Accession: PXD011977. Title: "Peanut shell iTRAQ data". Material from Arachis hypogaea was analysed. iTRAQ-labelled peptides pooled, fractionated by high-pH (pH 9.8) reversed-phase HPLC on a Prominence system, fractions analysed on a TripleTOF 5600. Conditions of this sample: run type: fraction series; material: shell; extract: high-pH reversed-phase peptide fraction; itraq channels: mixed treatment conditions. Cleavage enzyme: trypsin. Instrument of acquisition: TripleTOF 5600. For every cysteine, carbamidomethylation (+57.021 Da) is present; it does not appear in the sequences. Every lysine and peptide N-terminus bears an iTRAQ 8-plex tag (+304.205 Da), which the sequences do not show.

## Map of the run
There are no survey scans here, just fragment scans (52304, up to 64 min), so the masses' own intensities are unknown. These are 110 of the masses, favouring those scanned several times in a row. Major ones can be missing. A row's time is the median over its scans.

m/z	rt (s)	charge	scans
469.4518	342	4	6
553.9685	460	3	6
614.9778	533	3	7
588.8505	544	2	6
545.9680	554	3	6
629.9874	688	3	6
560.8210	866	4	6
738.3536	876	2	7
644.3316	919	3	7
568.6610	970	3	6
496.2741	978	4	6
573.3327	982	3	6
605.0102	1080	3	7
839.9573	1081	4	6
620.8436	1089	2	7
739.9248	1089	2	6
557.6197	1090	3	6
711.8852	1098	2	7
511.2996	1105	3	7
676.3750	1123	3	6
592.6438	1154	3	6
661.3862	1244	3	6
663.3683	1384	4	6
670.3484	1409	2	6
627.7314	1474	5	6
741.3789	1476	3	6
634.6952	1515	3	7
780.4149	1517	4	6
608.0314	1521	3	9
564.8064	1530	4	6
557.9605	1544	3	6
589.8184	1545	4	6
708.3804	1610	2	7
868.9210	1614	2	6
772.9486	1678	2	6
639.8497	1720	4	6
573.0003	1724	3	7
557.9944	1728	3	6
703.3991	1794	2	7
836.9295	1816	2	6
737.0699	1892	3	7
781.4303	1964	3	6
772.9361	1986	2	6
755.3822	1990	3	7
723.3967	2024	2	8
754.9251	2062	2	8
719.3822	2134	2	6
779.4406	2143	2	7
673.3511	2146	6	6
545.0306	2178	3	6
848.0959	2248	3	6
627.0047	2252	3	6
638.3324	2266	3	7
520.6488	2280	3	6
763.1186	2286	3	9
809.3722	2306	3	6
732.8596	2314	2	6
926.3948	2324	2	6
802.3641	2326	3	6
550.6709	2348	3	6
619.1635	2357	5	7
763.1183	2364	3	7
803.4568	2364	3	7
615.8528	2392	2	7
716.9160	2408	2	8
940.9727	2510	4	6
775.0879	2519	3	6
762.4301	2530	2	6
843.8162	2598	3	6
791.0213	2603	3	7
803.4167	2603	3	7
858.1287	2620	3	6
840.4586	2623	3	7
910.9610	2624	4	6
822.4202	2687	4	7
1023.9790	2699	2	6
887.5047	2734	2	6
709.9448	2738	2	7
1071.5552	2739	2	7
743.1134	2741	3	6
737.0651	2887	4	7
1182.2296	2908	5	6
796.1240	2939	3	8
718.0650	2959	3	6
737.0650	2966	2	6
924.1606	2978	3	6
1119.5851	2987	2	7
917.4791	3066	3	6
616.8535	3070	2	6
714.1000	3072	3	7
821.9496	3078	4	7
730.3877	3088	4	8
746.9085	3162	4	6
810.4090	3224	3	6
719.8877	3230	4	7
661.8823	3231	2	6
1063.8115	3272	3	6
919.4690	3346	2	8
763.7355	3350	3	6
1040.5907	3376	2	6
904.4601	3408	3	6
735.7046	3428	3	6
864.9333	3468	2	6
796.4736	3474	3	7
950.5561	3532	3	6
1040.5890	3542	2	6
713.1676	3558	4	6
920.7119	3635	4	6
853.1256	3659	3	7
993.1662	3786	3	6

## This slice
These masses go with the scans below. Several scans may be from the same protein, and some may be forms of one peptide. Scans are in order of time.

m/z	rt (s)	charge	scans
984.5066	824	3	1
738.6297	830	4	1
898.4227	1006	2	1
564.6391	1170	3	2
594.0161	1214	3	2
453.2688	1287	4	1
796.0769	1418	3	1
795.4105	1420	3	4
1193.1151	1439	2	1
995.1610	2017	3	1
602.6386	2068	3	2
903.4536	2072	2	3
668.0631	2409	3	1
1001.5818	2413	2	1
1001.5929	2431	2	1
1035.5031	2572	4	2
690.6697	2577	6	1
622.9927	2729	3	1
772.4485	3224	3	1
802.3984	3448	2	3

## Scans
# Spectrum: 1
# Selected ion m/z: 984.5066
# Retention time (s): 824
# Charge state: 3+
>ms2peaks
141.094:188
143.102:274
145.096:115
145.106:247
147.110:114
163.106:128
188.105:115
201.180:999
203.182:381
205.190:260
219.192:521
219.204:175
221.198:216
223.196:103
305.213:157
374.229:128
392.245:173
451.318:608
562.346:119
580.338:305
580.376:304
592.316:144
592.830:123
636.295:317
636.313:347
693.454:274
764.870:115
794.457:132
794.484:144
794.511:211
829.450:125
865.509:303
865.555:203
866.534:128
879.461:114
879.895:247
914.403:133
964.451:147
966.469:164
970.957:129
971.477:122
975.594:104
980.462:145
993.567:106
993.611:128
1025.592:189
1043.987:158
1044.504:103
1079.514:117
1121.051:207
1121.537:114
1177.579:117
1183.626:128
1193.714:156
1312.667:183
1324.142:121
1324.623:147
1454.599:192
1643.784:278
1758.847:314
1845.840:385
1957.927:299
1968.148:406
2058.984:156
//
Peak assignments:
ion	m/z
y1	451.318
b11	1845.840
b3	636.313
b10	1758.847
b9	1643.784
y3	693.454
b10++	879.895
b15-H2O++	1121.051
b6	1312.667
b1	392.245
b13++	1043.987
tag ion	305.213
y8	1193.714
b5++	592.316
y4	794.484
b11-H2O++	914.403
b12-H2O++	970.957
b5	1183.626
y2-H2O	562.346
b14++	1079.514
b16-H2O++	1177.579
b8++	764.870
b15-NH3++	1121.537
y6-H2O	975.594
Putative peptide: SEDKDESEDDSLQATIEK
Chance of being right: 0.99
Protein: starch synthase (Ahy_B10g105501, A0A444X849)

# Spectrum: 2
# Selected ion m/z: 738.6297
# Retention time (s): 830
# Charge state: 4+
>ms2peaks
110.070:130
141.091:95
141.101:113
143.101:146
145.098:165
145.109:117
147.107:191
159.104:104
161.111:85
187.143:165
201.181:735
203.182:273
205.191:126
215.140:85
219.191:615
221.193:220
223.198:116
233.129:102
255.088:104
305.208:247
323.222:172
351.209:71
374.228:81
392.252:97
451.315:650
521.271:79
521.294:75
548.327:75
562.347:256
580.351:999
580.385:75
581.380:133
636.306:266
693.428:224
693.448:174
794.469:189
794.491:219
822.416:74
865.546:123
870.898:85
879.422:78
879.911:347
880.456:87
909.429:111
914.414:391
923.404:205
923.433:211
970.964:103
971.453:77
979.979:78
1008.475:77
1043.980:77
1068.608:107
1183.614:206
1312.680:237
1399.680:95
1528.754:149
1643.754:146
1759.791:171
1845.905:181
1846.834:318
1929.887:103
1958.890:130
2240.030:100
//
Same neutral mass as scan 1, in a different charge state and at about the same time. The peaks in common include scan 1's b3, b6, b9, b10++, b13++, y1, y3 and y4.
Peak assignments:
ion	m/z
y2	580.351
y1	451.315
b11-H2O++	914.414
b10++	879.911
b3	636.306
y2-H2O	562.347
b6	1312.680
y4	794.491
b11++	923.433
y3	693.448
TI-CO internal	187.143
b8	1528.754
b9	1643.754
b12	1958.890
y5	865.546
b4	1068.608
b12-H2O++	970.964
b1	392.252
TI internal	215.140
b10-H2O++	870.898
b12++	979.979
b13++	1043.980
b12-NH3++	971.453
b2	521.294
Putative peptide: SEDKDESEDDSLQATIEK
Chance of being right: 0.99
Protein: starch synthase (Ahy_B10g105501, A0A444X849)

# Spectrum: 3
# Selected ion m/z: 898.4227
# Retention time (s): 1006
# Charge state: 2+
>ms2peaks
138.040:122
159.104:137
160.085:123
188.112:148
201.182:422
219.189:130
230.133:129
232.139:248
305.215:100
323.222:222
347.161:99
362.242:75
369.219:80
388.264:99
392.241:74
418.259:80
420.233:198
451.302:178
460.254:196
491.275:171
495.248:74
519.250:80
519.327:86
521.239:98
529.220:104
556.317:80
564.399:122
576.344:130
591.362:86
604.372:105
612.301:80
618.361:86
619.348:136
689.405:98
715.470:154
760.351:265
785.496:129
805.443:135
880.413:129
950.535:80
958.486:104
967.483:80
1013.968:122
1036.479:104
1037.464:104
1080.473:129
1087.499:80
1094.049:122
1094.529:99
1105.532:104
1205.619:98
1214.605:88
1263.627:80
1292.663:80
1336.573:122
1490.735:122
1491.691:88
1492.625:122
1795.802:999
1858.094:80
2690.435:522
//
Peak assignments:
ion	m/z
y7	760.351
y2	232.139
b1	420.233
y4	460.254
b2	491.275
b10	1336.573
b3	604.372
b7	1036.479
y3	347.161
a1	392.241
Putative peptide: DAIEGMN(deam)GQN(deam)LDGR
Chance of being right: 0.95
Protein: RRM domain-containing protein (Ahy_A07g036296, A0A445CFS4)

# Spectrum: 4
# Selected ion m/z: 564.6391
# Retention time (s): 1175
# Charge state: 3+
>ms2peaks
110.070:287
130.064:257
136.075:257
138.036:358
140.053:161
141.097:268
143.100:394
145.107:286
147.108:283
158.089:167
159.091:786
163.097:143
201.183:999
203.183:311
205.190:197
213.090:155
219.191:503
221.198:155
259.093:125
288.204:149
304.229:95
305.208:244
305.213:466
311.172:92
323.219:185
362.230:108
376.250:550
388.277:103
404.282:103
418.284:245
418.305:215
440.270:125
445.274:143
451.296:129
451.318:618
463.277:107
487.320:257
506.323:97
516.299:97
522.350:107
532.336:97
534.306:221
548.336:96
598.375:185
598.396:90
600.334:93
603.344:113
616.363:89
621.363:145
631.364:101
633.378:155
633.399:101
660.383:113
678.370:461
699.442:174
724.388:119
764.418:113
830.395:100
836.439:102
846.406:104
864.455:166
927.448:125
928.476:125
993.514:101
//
Peak assignments:
ion	m/z
Imm-W	159.091
y1	451.318
b1	376.250
tag ion	305.213
b5	678.370
y3	699.442
b6	864.455
b4	621.363
b2-H2O	445.274
b4-H2O	603.344
b2	463.277
b3-H2O	516.299
a3	506.323
y2	598.396
Putative peptide: ASASGWETFK
Chance of being right: 0.99
Protein: Uncharacterized protein (Ahy_A05g021729, A0A445CY69)

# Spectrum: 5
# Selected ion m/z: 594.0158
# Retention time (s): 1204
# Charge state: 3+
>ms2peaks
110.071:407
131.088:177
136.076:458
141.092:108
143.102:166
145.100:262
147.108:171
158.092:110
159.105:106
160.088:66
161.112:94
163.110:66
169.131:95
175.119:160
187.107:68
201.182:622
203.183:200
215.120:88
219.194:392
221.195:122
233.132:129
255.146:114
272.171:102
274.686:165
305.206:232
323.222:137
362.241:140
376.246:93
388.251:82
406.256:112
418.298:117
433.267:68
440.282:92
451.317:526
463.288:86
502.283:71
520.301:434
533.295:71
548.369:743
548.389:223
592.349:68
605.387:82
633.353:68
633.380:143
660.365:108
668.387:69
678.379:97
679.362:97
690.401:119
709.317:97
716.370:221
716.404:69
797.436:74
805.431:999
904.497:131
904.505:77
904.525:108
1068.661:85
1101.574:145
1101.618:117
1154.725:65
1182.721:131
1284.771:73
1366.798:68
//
Peak assignments:
ion	m/z
b6	805.431
y2	548.369
y1	451.317
b3	520.301
y2++	274.686
b10-H2O	1101.574
b4	633.380
b5	690.401
b1	406.256
b2	463.288
a4	605.387
b7	904.505
b3-H2O	502.283
Putative peptide: TGGLGDVAGSLPK
Chance of being right: 0.99
Protein: starch synthase (Ahy_B10g105501, A0A444X849)

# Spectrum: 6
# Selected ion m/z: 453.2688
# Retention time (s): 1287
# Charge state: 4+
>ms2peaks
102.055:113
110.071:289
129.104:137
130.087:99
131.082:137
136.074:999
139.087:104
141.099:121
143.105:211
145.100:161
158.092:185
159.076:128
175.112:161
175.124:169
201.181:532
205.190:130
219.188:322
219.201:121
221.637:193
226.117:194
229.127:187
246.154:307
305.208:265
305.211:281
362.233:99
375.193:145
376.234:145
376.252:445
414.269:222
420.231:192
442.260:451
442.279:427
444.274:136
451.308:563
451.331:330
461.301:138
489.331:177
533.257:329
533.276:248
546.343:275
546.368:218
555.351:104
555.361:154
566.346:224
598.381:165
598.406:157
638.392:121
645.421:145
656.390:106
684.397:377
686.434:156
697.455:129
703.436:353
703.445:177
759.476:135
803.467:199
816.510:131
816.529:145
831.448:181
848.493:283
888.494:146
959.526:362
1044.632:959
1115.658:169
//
Peak assignments:
ion	m/z
b1	376.252
tag ion	305.211
b2	489.331
y2	598.381
b6	888.494
b4	645.421
b5	759.476
y3	697.455
Imm-E	102.055
Putative peptide: ALGVNEPQVFK
Chance of being right: 0.90
Protein: Serine carboxypeptidase-like (Ahy_B08g094454, A0A444Y8Z3)

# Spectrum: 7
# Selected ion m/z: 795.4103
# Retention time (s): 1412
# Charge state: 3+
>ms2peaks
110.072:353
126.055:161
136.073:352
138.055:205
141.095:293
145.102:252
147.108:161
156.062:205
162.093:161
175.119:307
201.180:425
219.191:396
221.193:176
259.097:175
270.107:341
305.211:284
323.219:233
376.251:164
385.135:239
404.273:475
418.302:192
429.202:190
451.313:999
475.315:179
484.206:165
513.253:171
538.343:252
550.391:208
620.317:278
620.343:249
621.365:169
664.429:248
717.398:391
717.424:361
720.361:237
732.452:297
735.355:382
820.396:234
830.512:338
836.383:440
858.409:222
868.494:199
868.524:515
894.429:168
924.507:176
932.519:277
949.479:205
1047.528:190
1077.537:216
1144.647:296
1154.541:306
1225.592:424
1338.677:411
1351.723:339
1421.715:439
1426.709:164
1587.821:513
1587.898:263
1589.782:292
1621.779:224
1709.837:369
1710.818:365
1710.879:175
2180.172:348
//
Peak assignments:
ion	m/z
y8	836.383
y7	735.355
b4	717.424
Imm-Y	136.073
b5	830.512
y1	175.119
b8	1144.647
y6	620.317
y10	1077.537
y9	949.479
b2	475.315
Putative peptide: VANQLQGEYQLTN(deam)GYGPAR
Chance of being right: 0.98
Protein: Uncharacterized protein (Ahy_A05g021729, A0A445CY69)

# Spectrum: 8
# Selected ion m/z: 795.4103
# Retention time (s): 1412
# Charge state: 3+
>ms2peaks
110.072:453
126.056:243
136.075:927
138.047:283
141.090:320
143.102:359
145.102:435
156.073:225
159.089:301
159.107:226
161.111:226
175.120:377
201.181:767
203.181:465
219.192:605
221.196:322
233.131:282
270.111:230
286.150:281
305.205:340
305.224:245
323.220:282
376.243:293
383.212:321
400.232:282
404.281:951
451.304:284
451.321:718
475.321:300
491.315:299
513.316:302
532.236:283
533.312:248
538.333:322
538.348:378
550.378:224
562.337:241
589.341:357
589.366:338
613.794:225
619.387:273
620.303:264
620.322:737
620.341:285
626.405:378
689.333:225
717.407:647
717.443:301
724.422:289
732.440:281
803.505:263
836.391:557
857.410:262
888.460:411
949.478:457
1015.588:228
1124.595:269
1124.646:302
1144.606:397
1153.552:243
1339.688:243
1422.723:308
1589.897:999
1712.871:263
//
The same precursor as scan 7 and at about the same time. Shared peaks include scan 7's b2, y1, y6, y8 and y9.
Peak assignments:
ion	m/z
b1	404.281
Imm-Y	136.075
y6	620.322
y8	836.391
y9	949.478
y1	175.120
b3	589.366
b2	475.321
y4	400.232
b7	1015.588
Putative peptide: VANQLQGEYQLTN(deam)GYGPAR
Chance of being right: 0.98
Protein: Uncharacterized protein (Ahy_A05g021729, A0A445CY69)

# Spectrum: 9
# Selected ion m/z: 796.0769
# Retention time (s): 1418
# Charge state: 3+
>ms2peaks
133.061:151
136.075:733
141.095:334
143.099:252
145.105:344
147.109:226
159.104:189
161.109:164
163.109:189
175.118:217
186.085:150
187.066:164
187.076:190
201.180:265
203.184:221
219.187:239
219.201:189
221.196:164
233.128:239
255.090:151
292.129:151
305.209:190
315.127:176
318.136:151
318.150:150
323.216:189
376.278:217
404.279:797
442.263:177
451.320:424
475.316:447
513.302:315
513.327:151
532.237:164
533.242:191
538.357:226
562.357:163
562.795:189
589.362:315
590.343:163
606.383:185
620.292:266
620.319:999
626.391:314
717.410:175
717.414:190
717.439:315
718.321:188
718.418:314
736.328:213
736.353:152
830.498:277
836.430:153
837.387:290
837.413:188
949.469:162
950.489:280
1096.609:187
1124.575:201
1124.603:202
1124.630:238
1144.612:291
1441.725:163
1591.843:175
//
Peak assignments:
ion	m/z
b1	404.279
Imm-Y	136.075
b2	475.316
b3	589.362
b4 isotope	718.418
b8	1144.612
b5	830.498
y1	175.118
tag ion	305.209
b4	717.414
QGE internal	315.127
y9	949.469
Putative peptide: VANQLQGEYQLTN(deam)GYGPAR isolated at M+2
Chance of being right: 0.70
Protein: Uncharacterized protein (Ahy_A05g021729, A0A445CY69), if the peptide is right

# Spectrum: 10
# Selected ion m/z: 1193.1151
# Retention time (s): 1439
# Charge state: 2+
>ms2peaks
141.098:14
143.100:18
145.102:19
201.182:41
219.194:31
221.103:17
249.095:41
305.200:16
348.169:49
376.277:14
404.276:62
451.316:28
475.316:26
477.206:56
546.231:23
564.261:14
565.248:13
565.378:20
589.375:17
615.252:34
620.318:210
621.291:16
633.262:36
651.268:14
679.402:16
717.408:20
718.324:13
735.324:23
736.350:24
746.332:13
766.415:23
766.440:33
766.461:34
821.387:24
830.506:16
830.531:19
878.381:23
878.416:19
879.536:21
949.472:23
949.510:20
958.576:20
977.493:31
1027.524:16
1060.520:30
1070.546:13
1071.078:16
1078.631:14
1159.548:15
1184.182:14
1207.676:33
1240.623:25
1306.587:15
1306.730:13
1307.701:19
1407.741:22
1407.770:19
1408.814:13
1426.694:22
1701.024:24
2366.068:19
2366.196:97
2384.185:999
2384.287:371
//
Peak assignments:
ion	m/z
y6	620.318
b1	404.276
y10-NH3	1060.520
b2	475.316
y9	949.472
b4	717.408
b6	958.576
b9	1307.701
b5	830.506
y7-NH3	718.324
Putative peptide: VANQLQGEYQLTN(deam)GYGPAR isolated at M+1
Chance of being right: 0.55
Protein: Uncharacterized protein (Ahy_A05g021729, A0A445CY69), if the peptide is right

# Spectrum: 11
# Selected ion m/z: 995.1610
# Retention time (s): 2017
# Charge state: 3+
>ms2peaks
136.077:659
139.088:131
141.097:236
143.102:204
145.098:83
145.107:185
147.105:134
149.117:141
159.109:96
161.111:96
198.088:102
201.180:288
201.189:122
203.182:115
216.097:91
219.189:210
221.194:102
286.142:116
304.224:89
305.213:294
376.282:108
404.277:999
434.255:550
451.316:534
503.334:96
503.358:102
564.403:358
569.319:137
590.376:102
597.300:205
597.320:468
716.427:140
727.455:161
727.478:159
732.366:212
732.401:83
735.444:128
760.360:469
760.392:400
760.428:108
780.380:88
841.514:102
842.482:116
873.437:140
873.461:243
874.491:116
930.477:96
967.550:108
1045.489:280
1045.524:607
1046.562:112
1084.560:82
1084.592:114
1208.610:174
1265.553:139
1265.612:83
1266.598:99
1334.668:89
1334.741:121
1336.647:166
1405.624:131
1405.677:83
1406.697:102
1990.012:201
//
Peak assignments:
ion	m/z
Imm-Y	136.077
b6	1045.524
b1	434.255
y1	451.316
b2	597.320
b3	760.392
y2	564.403
tag ion	305.213
b4	873.461
b9	1336.647
y3	727.455
a2	569.319
LGD internal	286.142
y4	841.514
GAS-H2O internal	198.088
y19-H2O++	1266.598
b5	930.477
GAS internal	216.097
a3	732.401
b8	1265.612
b10-H2O	1405.677
Putative peptide: EYYLGDYGASVQSYNQNYLK
Chance of being right: 0.99
Protein: Serine protease (Ahy_B05g079241, A0A444Z9A2)

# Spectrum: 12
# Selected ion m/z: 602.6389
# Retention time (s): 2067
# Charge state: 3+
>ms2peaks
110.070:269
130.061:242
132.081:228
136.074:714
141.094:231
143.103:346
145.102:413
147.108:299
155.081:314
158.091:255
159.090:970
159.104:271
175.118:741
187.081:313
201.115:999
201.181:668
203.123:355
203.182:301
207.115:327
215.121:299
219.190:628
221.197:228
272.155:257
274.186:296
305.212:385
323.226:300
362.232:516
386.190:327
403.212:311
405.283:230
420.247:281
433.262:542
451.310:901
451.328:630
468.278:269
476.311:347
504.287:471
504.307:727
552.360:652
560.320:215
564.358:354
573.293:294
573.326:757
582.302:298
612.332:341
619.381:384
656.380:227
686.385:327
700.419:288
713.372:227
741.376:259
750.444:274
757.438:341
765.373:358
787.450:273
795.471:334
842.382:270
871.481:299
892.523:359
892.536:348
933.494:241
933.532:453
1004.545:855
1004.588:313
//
Peak assignments:
ion	m/z
y1	175.118
Imm-Y	136.074
tag ion	305.212
y4	564.358
b3	612.332
b1	468.278
b4	741.376
y1-NH3	158.091
Putative peptide: YGSEEWGEYLIR
Chance of being right: 0.90
Protein: K Homology domain-containing protein (Ahy_A07g037314, A0A445CID4)

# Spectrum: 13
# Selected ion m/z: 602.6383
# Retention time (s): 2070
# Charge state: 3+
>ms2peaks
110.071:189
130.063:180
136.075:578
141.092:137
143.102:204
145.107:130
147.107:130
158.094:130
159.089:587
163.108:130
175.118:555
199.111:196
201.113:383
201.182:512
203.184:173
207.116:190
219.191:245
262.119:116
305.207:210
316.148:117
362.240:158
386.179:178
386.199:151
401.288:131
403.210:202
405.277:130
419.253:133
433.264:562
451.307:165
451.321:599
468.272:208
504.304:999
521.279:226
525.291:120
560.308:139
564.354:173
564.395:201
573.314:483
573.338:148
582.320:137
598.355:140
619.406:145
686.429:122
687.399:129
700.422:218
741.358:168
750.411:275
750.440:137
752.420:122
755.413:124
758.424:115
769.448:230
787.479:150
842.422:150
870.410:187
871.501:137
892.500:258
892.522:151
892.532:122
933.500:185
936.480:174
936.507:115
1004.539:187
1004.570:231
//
The same precursor as scan 12 and at about the same time. Recurring here: scan 12's b1, y1 and y4.
Peak assignments:
ion	m/z
Imm-W	159.089
Imm-Y	136.075
y1	175.118
y6	750.411
b1	468.272
b5	870.410
y4	564.354
b4	741.358
y3	401.288
y1-NH3	158.094
b2	525.291
y7	936.507
Putative peptide: YGSEEWGEYLIR
Chance of being right: 0.99
Protein: K Homology domain-containing protein (Ahy_A07g037314, A0A445CID4)

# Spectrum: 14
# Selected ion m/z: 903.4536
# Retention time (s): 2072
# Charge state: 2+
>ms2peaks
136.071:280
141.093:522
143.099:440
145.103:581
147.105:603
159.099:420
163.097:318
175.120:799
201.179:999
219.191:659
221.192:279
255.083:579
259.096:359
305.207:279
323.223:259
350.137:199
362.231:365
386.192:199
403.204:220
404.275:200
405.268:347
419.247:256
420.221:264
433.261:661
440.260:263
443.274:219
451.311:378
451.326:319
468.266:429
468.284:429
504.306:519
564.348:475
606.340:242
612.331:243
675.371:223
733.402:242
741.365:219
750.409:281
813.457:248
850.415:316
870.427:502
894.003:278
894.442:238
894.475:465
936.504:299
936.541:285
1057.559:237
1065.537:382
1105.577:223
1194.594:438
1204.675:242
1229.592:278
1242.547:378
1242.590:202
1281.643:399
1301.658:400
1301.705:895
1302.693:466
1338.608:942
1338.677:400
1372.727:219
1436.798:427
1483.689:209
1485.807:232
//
The same neutral mass as scan 13, in a different charge state and at about the same time. The peaks in common include scan 13's b1, b4, b5, y1, y4, y6 and y7.
Peak assignments:
ion	m/z
y11	1338.608
y1	175.120
b5	870.427
y4	564.348
y9	1194.594
b1	468.284
y8	1065.537
b8	1242.547
y7	936.504
y6	750.409
b3	612.331
y6-NH3	733.402
precursor-H2O++	894.442
y5-H2O	675.371
b4	741.365
GEY internal	350.137
Putative peptide: YGSEEWGEYLIR
Chance of being right: 0.99
Protein: K Homology domain-containing protein (Ahy_A07g037314, A0A445CID4)

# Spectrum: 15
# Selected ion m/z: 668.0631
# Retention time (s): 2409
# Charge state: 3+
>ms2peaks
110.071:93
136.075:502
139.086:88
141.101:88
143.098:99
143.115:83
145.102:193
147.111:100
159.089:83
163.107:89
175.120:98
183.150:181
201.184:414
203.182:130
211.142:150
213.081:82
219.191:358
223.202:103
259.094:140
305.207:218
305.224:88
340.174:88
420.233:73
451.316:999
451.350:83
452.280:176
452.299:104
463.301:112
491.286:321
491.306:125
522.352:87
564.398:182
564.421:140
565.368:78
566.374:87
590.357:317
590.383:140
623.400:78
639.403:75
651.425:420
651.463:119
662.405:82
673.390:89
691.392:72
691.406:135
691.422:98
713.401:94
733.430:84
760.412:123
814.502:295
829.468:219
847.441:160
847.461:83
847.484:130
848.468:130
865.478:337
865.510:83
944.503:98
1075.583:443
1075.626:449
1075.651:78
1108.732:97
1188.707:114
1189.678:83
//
Peak assignments:
ion	m/z
y1	451.316
Imm-Y	136.075
b7	1075.626
y3	651.425
b5	865.478
b1	491.286
b2	590.357
y4	814.502
y2	564.398
PI-CO internal	183.150
PI internal	211.142
b3	691.406
b8	1188.707
a1	463.301
b6-H2O	944.503
b3-H2O	673.390
Imm-W	159.089
b5-H2O	847.461
Putative peptide: WVTSSPIIYSLK
Chance of being right: 0.99
Protein: Uncharacterized protein (Ahy_A05g021729, A0A445CY69)

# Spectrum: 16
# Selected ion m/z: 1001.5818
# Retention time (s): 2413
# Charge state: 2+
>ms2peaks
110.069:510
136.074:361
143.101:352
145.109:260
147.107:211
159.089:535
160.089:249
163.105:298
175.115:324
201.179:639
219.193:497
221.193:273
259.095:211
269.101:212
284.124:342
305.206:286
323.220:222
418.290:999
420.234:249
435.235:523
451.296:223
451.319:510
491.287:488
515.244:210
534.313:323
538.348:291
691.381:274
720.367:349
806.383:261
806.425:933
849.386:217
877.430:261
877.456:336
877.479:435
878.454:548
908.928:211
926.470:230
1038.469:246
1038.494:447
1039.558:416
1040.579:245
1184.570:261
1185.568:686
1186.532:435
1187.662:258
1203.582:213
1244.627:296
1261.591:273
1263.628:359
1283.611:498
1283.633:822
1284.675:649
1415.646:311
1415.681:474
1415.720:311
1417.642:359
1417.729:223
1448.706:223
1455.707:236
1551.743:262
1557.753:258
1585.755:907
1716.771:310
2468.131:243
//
Peak assignments:
ion	m/z
y1	451.319
b1	491.287
Imm-Y	136.074
Putative peptide: WVTSSPIIYSLK
Chance of being right: 0.60
Protein: Uncharacterized protein (Ahy_A05g021729, A0A445CY69), if the peptide is right
Apparently also in the isolation window: ITGDDAPGETWHMVFSTEGEVPYR (3+), giving y3 435.235, y6 720.367, b5 806.425, b6 877.456, y11 1283.633

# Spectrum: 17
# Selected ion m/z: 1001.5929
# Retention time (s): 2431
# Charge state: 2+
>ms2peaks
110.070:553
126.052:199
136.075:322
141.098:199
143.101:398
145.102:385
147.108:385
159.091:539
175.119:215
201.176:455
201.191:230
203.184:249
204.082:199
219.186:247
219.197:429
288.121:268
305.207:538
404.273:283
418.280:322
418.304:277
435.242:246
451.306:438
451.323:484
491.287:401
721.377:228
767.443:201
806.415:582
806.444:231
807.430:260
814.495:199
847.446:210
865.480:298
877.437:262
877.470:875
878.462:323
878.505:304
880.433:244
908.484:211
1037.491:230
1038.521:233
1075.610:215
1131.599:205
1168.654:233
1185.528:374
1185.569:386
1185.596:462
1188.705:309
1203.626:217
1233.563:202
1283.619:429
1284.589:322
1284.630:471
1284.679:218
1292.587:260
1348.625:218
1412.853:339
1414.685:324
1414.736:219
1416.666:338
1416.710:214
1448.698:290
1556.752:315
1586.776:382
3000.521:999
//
The same neutral mass as scan 15, in a different charge state and at about the same time. The peaks in common include scan 15's b1, b5, b7, b8, y1 and y4.
Peak assignments:
ion	m/z
Imm-W	159.091
y1	451.323
b1	491.287
y10	1412.853
Imm-Y	136.075
b8	1188.705
b5	865.480
b7	1075.610
b5-H2O	847.446
y4	814.495
Putative peptide: WVTSSPIIYSLK
Chance of being right: 0.99
Protein: Uncharacterized protein (Ahy_A05g021729, A0A445CY69)

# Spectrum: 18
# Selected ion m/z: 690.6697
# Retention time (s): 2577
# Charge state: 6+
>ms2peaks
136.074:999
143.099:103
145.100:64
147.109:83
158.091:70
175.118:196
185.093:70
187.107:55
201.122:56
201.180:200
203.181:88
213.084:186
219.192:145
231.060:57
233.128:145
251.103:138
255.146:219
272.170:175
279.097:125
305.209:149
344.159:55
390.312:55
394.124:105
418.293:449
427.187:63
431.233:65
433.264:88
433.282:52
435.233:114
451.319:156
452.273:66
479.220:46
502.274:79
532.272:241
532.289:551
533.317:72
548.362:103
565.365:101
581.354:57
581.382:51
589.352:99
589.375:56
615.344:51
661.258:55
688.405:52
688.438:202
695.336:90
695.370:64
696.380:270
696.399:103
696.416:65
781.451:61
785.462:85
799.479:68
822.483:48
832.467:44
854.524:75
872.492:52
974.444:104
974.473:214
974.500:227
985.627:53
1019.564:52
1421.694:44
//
Peak assignments:
ion	m/z
Imm-Y	136.074
y4	532.289
b1	418.293
b3	696.380
y2-NH3	255.146
b5	974.473
y1	175.118
PD internal	213.084
y2	272.170
tag ion	305.209
YD-CO internal	251.103
YD internal	279.097
y3	435.233
DYD internal	394.124
y1-NH3	158.091
b2	581.354
SL internal	201.122
y13	1421.694
Putative peptide: IYDYDVYNDLGNPDVDNSLARPVLGGSSEYPYPR isolated at M+1
Chance of being right: 0.90
Protein: Lipoxygenase (Ahy_A09g045487, A0A445BMH5)

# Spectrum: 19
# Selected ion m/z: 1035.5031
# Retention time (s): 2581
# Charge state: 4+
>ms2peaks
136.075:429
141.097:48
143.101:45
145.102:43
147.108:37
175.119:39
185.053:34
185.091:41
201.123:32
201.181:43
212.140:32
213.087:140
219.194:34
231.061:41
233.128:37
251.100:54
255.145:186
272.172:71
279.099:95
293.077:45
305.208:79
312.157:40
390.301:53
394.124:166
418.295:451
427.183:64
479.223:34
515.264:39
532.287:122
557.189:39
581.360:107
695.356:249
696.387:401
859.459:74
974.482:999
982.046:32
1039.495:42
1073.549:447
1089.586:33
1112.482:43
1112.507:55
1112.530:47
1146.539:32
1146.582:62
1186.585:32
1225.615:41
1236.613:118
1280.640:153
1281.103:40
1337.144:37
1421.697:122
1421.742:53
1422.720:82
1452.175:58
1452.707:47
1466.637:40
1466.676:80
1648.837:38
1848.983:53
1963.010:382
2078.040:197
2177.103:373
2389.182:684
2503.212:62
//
Peak assignments:
ion	m/z
b5	974.482
y22	2389.182
b1	418.295
b6	1073.549
Imm-Y	136.075
b3	696.387
y18	1963.010
y20	2177.103
y5	695.356
y19	2078.040
y2-NH3	255.145
DYD internal	394.124
y24++	1280.640
PD internal	213.087
y4	532.287
y13	1421.697
b7	1236.613
b2	581.360
YD internal	279.099
b4	859.459
y2	272.172
PDVD internal	427.183
y23	2503.212
y21++	1146.582
y10	1112.507
a1	390.301
y17	1848.983
PD-CO internal	185.091
PDV internal	312.157
YDYD internal	557.189
y4-NH3	515.264
y1	175.119
y15	1648.837
SL internal	201.123
y22-NH3++	1186.585
Putative peptide: IYDYDVYNDLGNPDVDNSLARPVLGGSSEYPYPR isolated at M+1
Chance of being right: 0.90
Protein: Lipoxygenase (Ahy_A09g045487, A0A445BMH5)

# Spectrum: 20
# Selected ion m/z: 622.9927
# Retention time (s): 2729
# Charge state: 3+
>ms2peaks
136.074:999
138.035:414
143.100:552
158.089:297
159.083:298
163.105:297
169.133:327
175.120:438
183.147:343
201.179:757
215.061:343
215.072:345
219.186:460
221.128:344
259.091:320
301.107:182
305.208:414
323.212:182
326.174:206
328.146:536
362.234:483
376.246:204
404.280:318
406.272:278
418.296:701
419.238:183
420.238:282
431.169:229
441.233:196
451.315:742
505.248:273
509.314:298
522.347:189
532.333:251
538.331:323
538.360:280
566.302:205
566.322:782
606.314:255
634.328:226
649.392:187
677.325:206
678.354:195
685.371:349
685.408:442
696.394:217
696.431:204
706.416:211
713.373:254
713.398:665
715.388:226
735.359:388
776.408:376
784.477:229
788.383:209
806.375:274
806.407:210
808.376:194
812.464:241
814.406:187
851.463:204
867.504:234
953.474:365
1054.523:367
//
Peak assignments:
ion	m/z
b3	566.322
b4	713.398
b1	362.234
y1	175.120
y6	735.359
a3	538.331
y7	806.375
y4	505.248
b5	812.464
y7-H2O	788.383
Putative peptide: GFGFVTFATEQAMR isolated at M+1
Chance of being right: 0.99
Protein: RRM domain-containing protein (Ahy_A07g036296, A0A445CFS4)

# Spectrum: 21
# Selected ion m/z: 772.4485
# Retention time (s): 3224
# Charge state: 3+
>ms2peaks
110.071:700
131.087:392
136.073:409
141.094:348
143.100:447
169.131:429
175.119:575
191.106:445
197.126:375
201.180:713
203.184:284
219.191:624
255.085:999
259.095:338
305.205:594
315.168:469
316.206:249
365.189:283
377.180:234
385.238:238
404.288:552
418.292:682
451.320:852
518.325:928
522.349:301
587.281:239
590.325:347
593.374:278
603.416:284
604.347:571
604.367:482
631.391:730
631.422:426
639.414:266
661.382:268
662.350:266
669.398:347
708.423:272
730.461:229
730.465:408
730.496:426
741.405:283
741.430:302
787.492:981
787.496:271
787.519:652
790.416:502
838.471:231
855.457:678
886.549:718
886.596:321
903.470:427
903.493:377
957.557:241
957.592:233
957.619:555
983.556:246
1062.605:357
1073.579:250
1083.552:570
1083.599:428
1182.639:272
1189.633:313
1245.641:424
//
Peak assignments:
ion	m/z
b2	518.325
b6	886.549
y1	175.119
b1	404.288
y7	790.416
y12	1245.641
b4	730.465
y8	903.493
y5	590.325
a3	603.416
b5	787.496
y10	1073.579
b7	957.592
Putative peptide: VNLVGVAIGN(deam)GIIEAVTQSR
Chance of being right: 0.85
Protein: Serine carboxypeptidase-like (Ahy_B08g094454, A0A444Y8Z3)

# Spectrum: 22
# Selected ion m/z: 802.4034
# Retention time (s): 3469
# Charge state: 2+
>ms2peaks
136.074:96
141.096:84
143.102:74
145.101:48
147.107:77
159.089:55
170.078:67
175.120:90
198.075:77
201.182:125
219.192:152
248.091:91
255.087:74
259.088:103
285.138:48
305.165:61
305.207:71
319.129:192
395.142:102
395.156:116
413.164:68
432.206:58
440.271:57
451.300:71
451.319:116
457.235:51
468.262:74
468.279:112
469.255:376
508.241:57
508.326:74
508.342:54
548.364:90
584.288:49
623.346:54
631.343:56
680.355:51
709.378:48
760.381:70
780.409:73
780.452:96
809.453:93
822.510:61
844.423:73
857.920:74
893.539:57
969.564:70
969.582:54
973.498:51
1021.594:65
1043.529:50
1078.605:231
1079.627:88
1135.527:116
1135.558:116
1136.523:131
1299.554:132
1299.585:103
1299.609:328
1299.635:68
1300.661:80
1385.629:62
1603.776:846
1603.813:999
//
Peak assignments:
ion	m/z
precursor	1603.813
y3	469.255
y8	1136.523
b6	1135.558
b1	468.279
Imm-Y	136.074
y1	175.120
y6	844.423
b3	760.381
y2-NH3	305.165
b2	631.343
y4	584.288
Putative peptide: YYEFLDFFR
Chance of being right: 0.99
Protein: Serine protease (Ahy_B05g079241, A0A444Z9A2)

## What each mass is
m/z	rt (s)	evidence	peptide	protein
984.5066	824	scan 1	SEDKDESEDDSLQATIEK	starch synthase (A0A444X849)
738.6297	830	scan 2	SEDKDESEDDSLQATIEK	starch synthase (A0A444X849)
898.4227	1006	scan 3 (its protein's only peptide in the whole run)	DAIEGMN(deam)GQN(deam)LDGR	RRM domain-containing protein (A0A445CFS4) (rests on one peptide)
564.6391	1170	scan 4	ASASGWETFK	Uncharacterized protein (A0A445CY69)
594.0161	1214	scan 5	TGGLGDVAGSLPK	starch synthase (A0A444X849)
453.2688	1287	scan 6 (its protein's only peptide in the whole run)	ALGVNEPQVFK	Serine carboxypeptidase-like (A0A444Y8Z3) (rests on one peptide)
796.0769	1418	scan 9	VANQLQGEYQLTN(deam)GYGPAR isolated at M+2 (uncertain)	Uncharacterized protein (A0A445CY69), if the peptide is right
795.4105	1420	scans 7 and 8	VANQLQGEYQLTN(deam)GYGPAR	Uncharacterized protein (A0A445CY69)
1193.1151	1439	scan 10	VANQLQGEYQLTN(deam)GYGPAR isolated at M+1 (uncertain)	Uncharacterized protein (A0A445CY69), if the peptide is right
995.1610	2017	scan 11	EYYLGDYGASVQSYNQNYLK	Serine protease (A0A444Z9A2)
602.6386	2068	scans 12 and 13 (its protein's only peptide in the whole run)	YGSEEWGEYLIR	K Homology domain-containing protein (A0A445CID4) (rests on one peptide)
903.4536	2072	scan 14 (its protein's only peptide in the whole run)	YGSEEWGEYLIR	K Homology domain-containing protein (A0A445CID4) (rests on one peptide)
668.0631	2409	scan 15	WVTSSPIIYSLK	Uncharacterized protein (A0A445CY69)
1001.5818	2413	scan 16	WVTSSPIIYSLK (uncertain)	Uncharacterized protein (A0A445CY69), if the peptide is right
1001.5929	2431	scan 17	WVTSSPIIYSLK	Uncharacterized protein (A0A445CY69)
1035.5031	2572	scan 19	IYDYDVYNDLGNPDVDNSLARPVLGGSSEYPYPR isolated at M+1	Lipoxygenase (A0A445BMH5)
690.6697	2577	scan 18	IYDYDVYNDLGNPDVDNSLARPVLGGSSEYPYPR isolated at M+1	Lipoxygenase (A0A445BMH5)
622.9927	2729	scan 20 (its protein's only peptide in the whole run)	GFGFVTFATEQAMR isolated at M+1	RRM domain-containing protein (A0A445CFS4) (rests on one peptide)
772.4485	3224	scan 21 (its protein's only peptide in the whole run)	VNLVGVAIGN(deam)GIIEAVTQSR	Serine carboxypeptidase-like (A0A444Y8Z3) (rests on one peptide)
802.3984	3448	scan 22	YYEFLDFFR	Serine protease (A0A444Z9A2)

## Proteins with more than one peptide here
- Scans 1, 2 and 5: 2 peptides of starch synthase (Ahy_B10g105501, A0A444X849). These scans cover residues 91-108 and 286-298 of its 762 residues.
- Scans 3 and 20: 2 peptides of RRM domain-containing protein (Ahy_A07g036296, A0A445CFS4). These scans cover residues 50-77 of its 185 residues.
- Scans 4, 7, 8, 15 and 17: 3 peptides of Uncharacterized protein (Ahy_A05g021729, A0A445CY69). These scans cover residues 341-352, 561-570 and 666-684 of its 971 residues. Scans 9, 10 and 16 may belong here too.
- Scans 6 and 21: 2 peptides of Serine carboxypeptidase-like (Ahy_B08g094454, A0A444Y8Z3). These scans cover residues 198-217 and 304-314 of its 439 residues.
- Scans 11 and 22: 2 peptides of Serine protease (Ahy_B05g079241, A0A444Z9A2). These scans cover residues 60-68 and 317-336 of its 517 residues.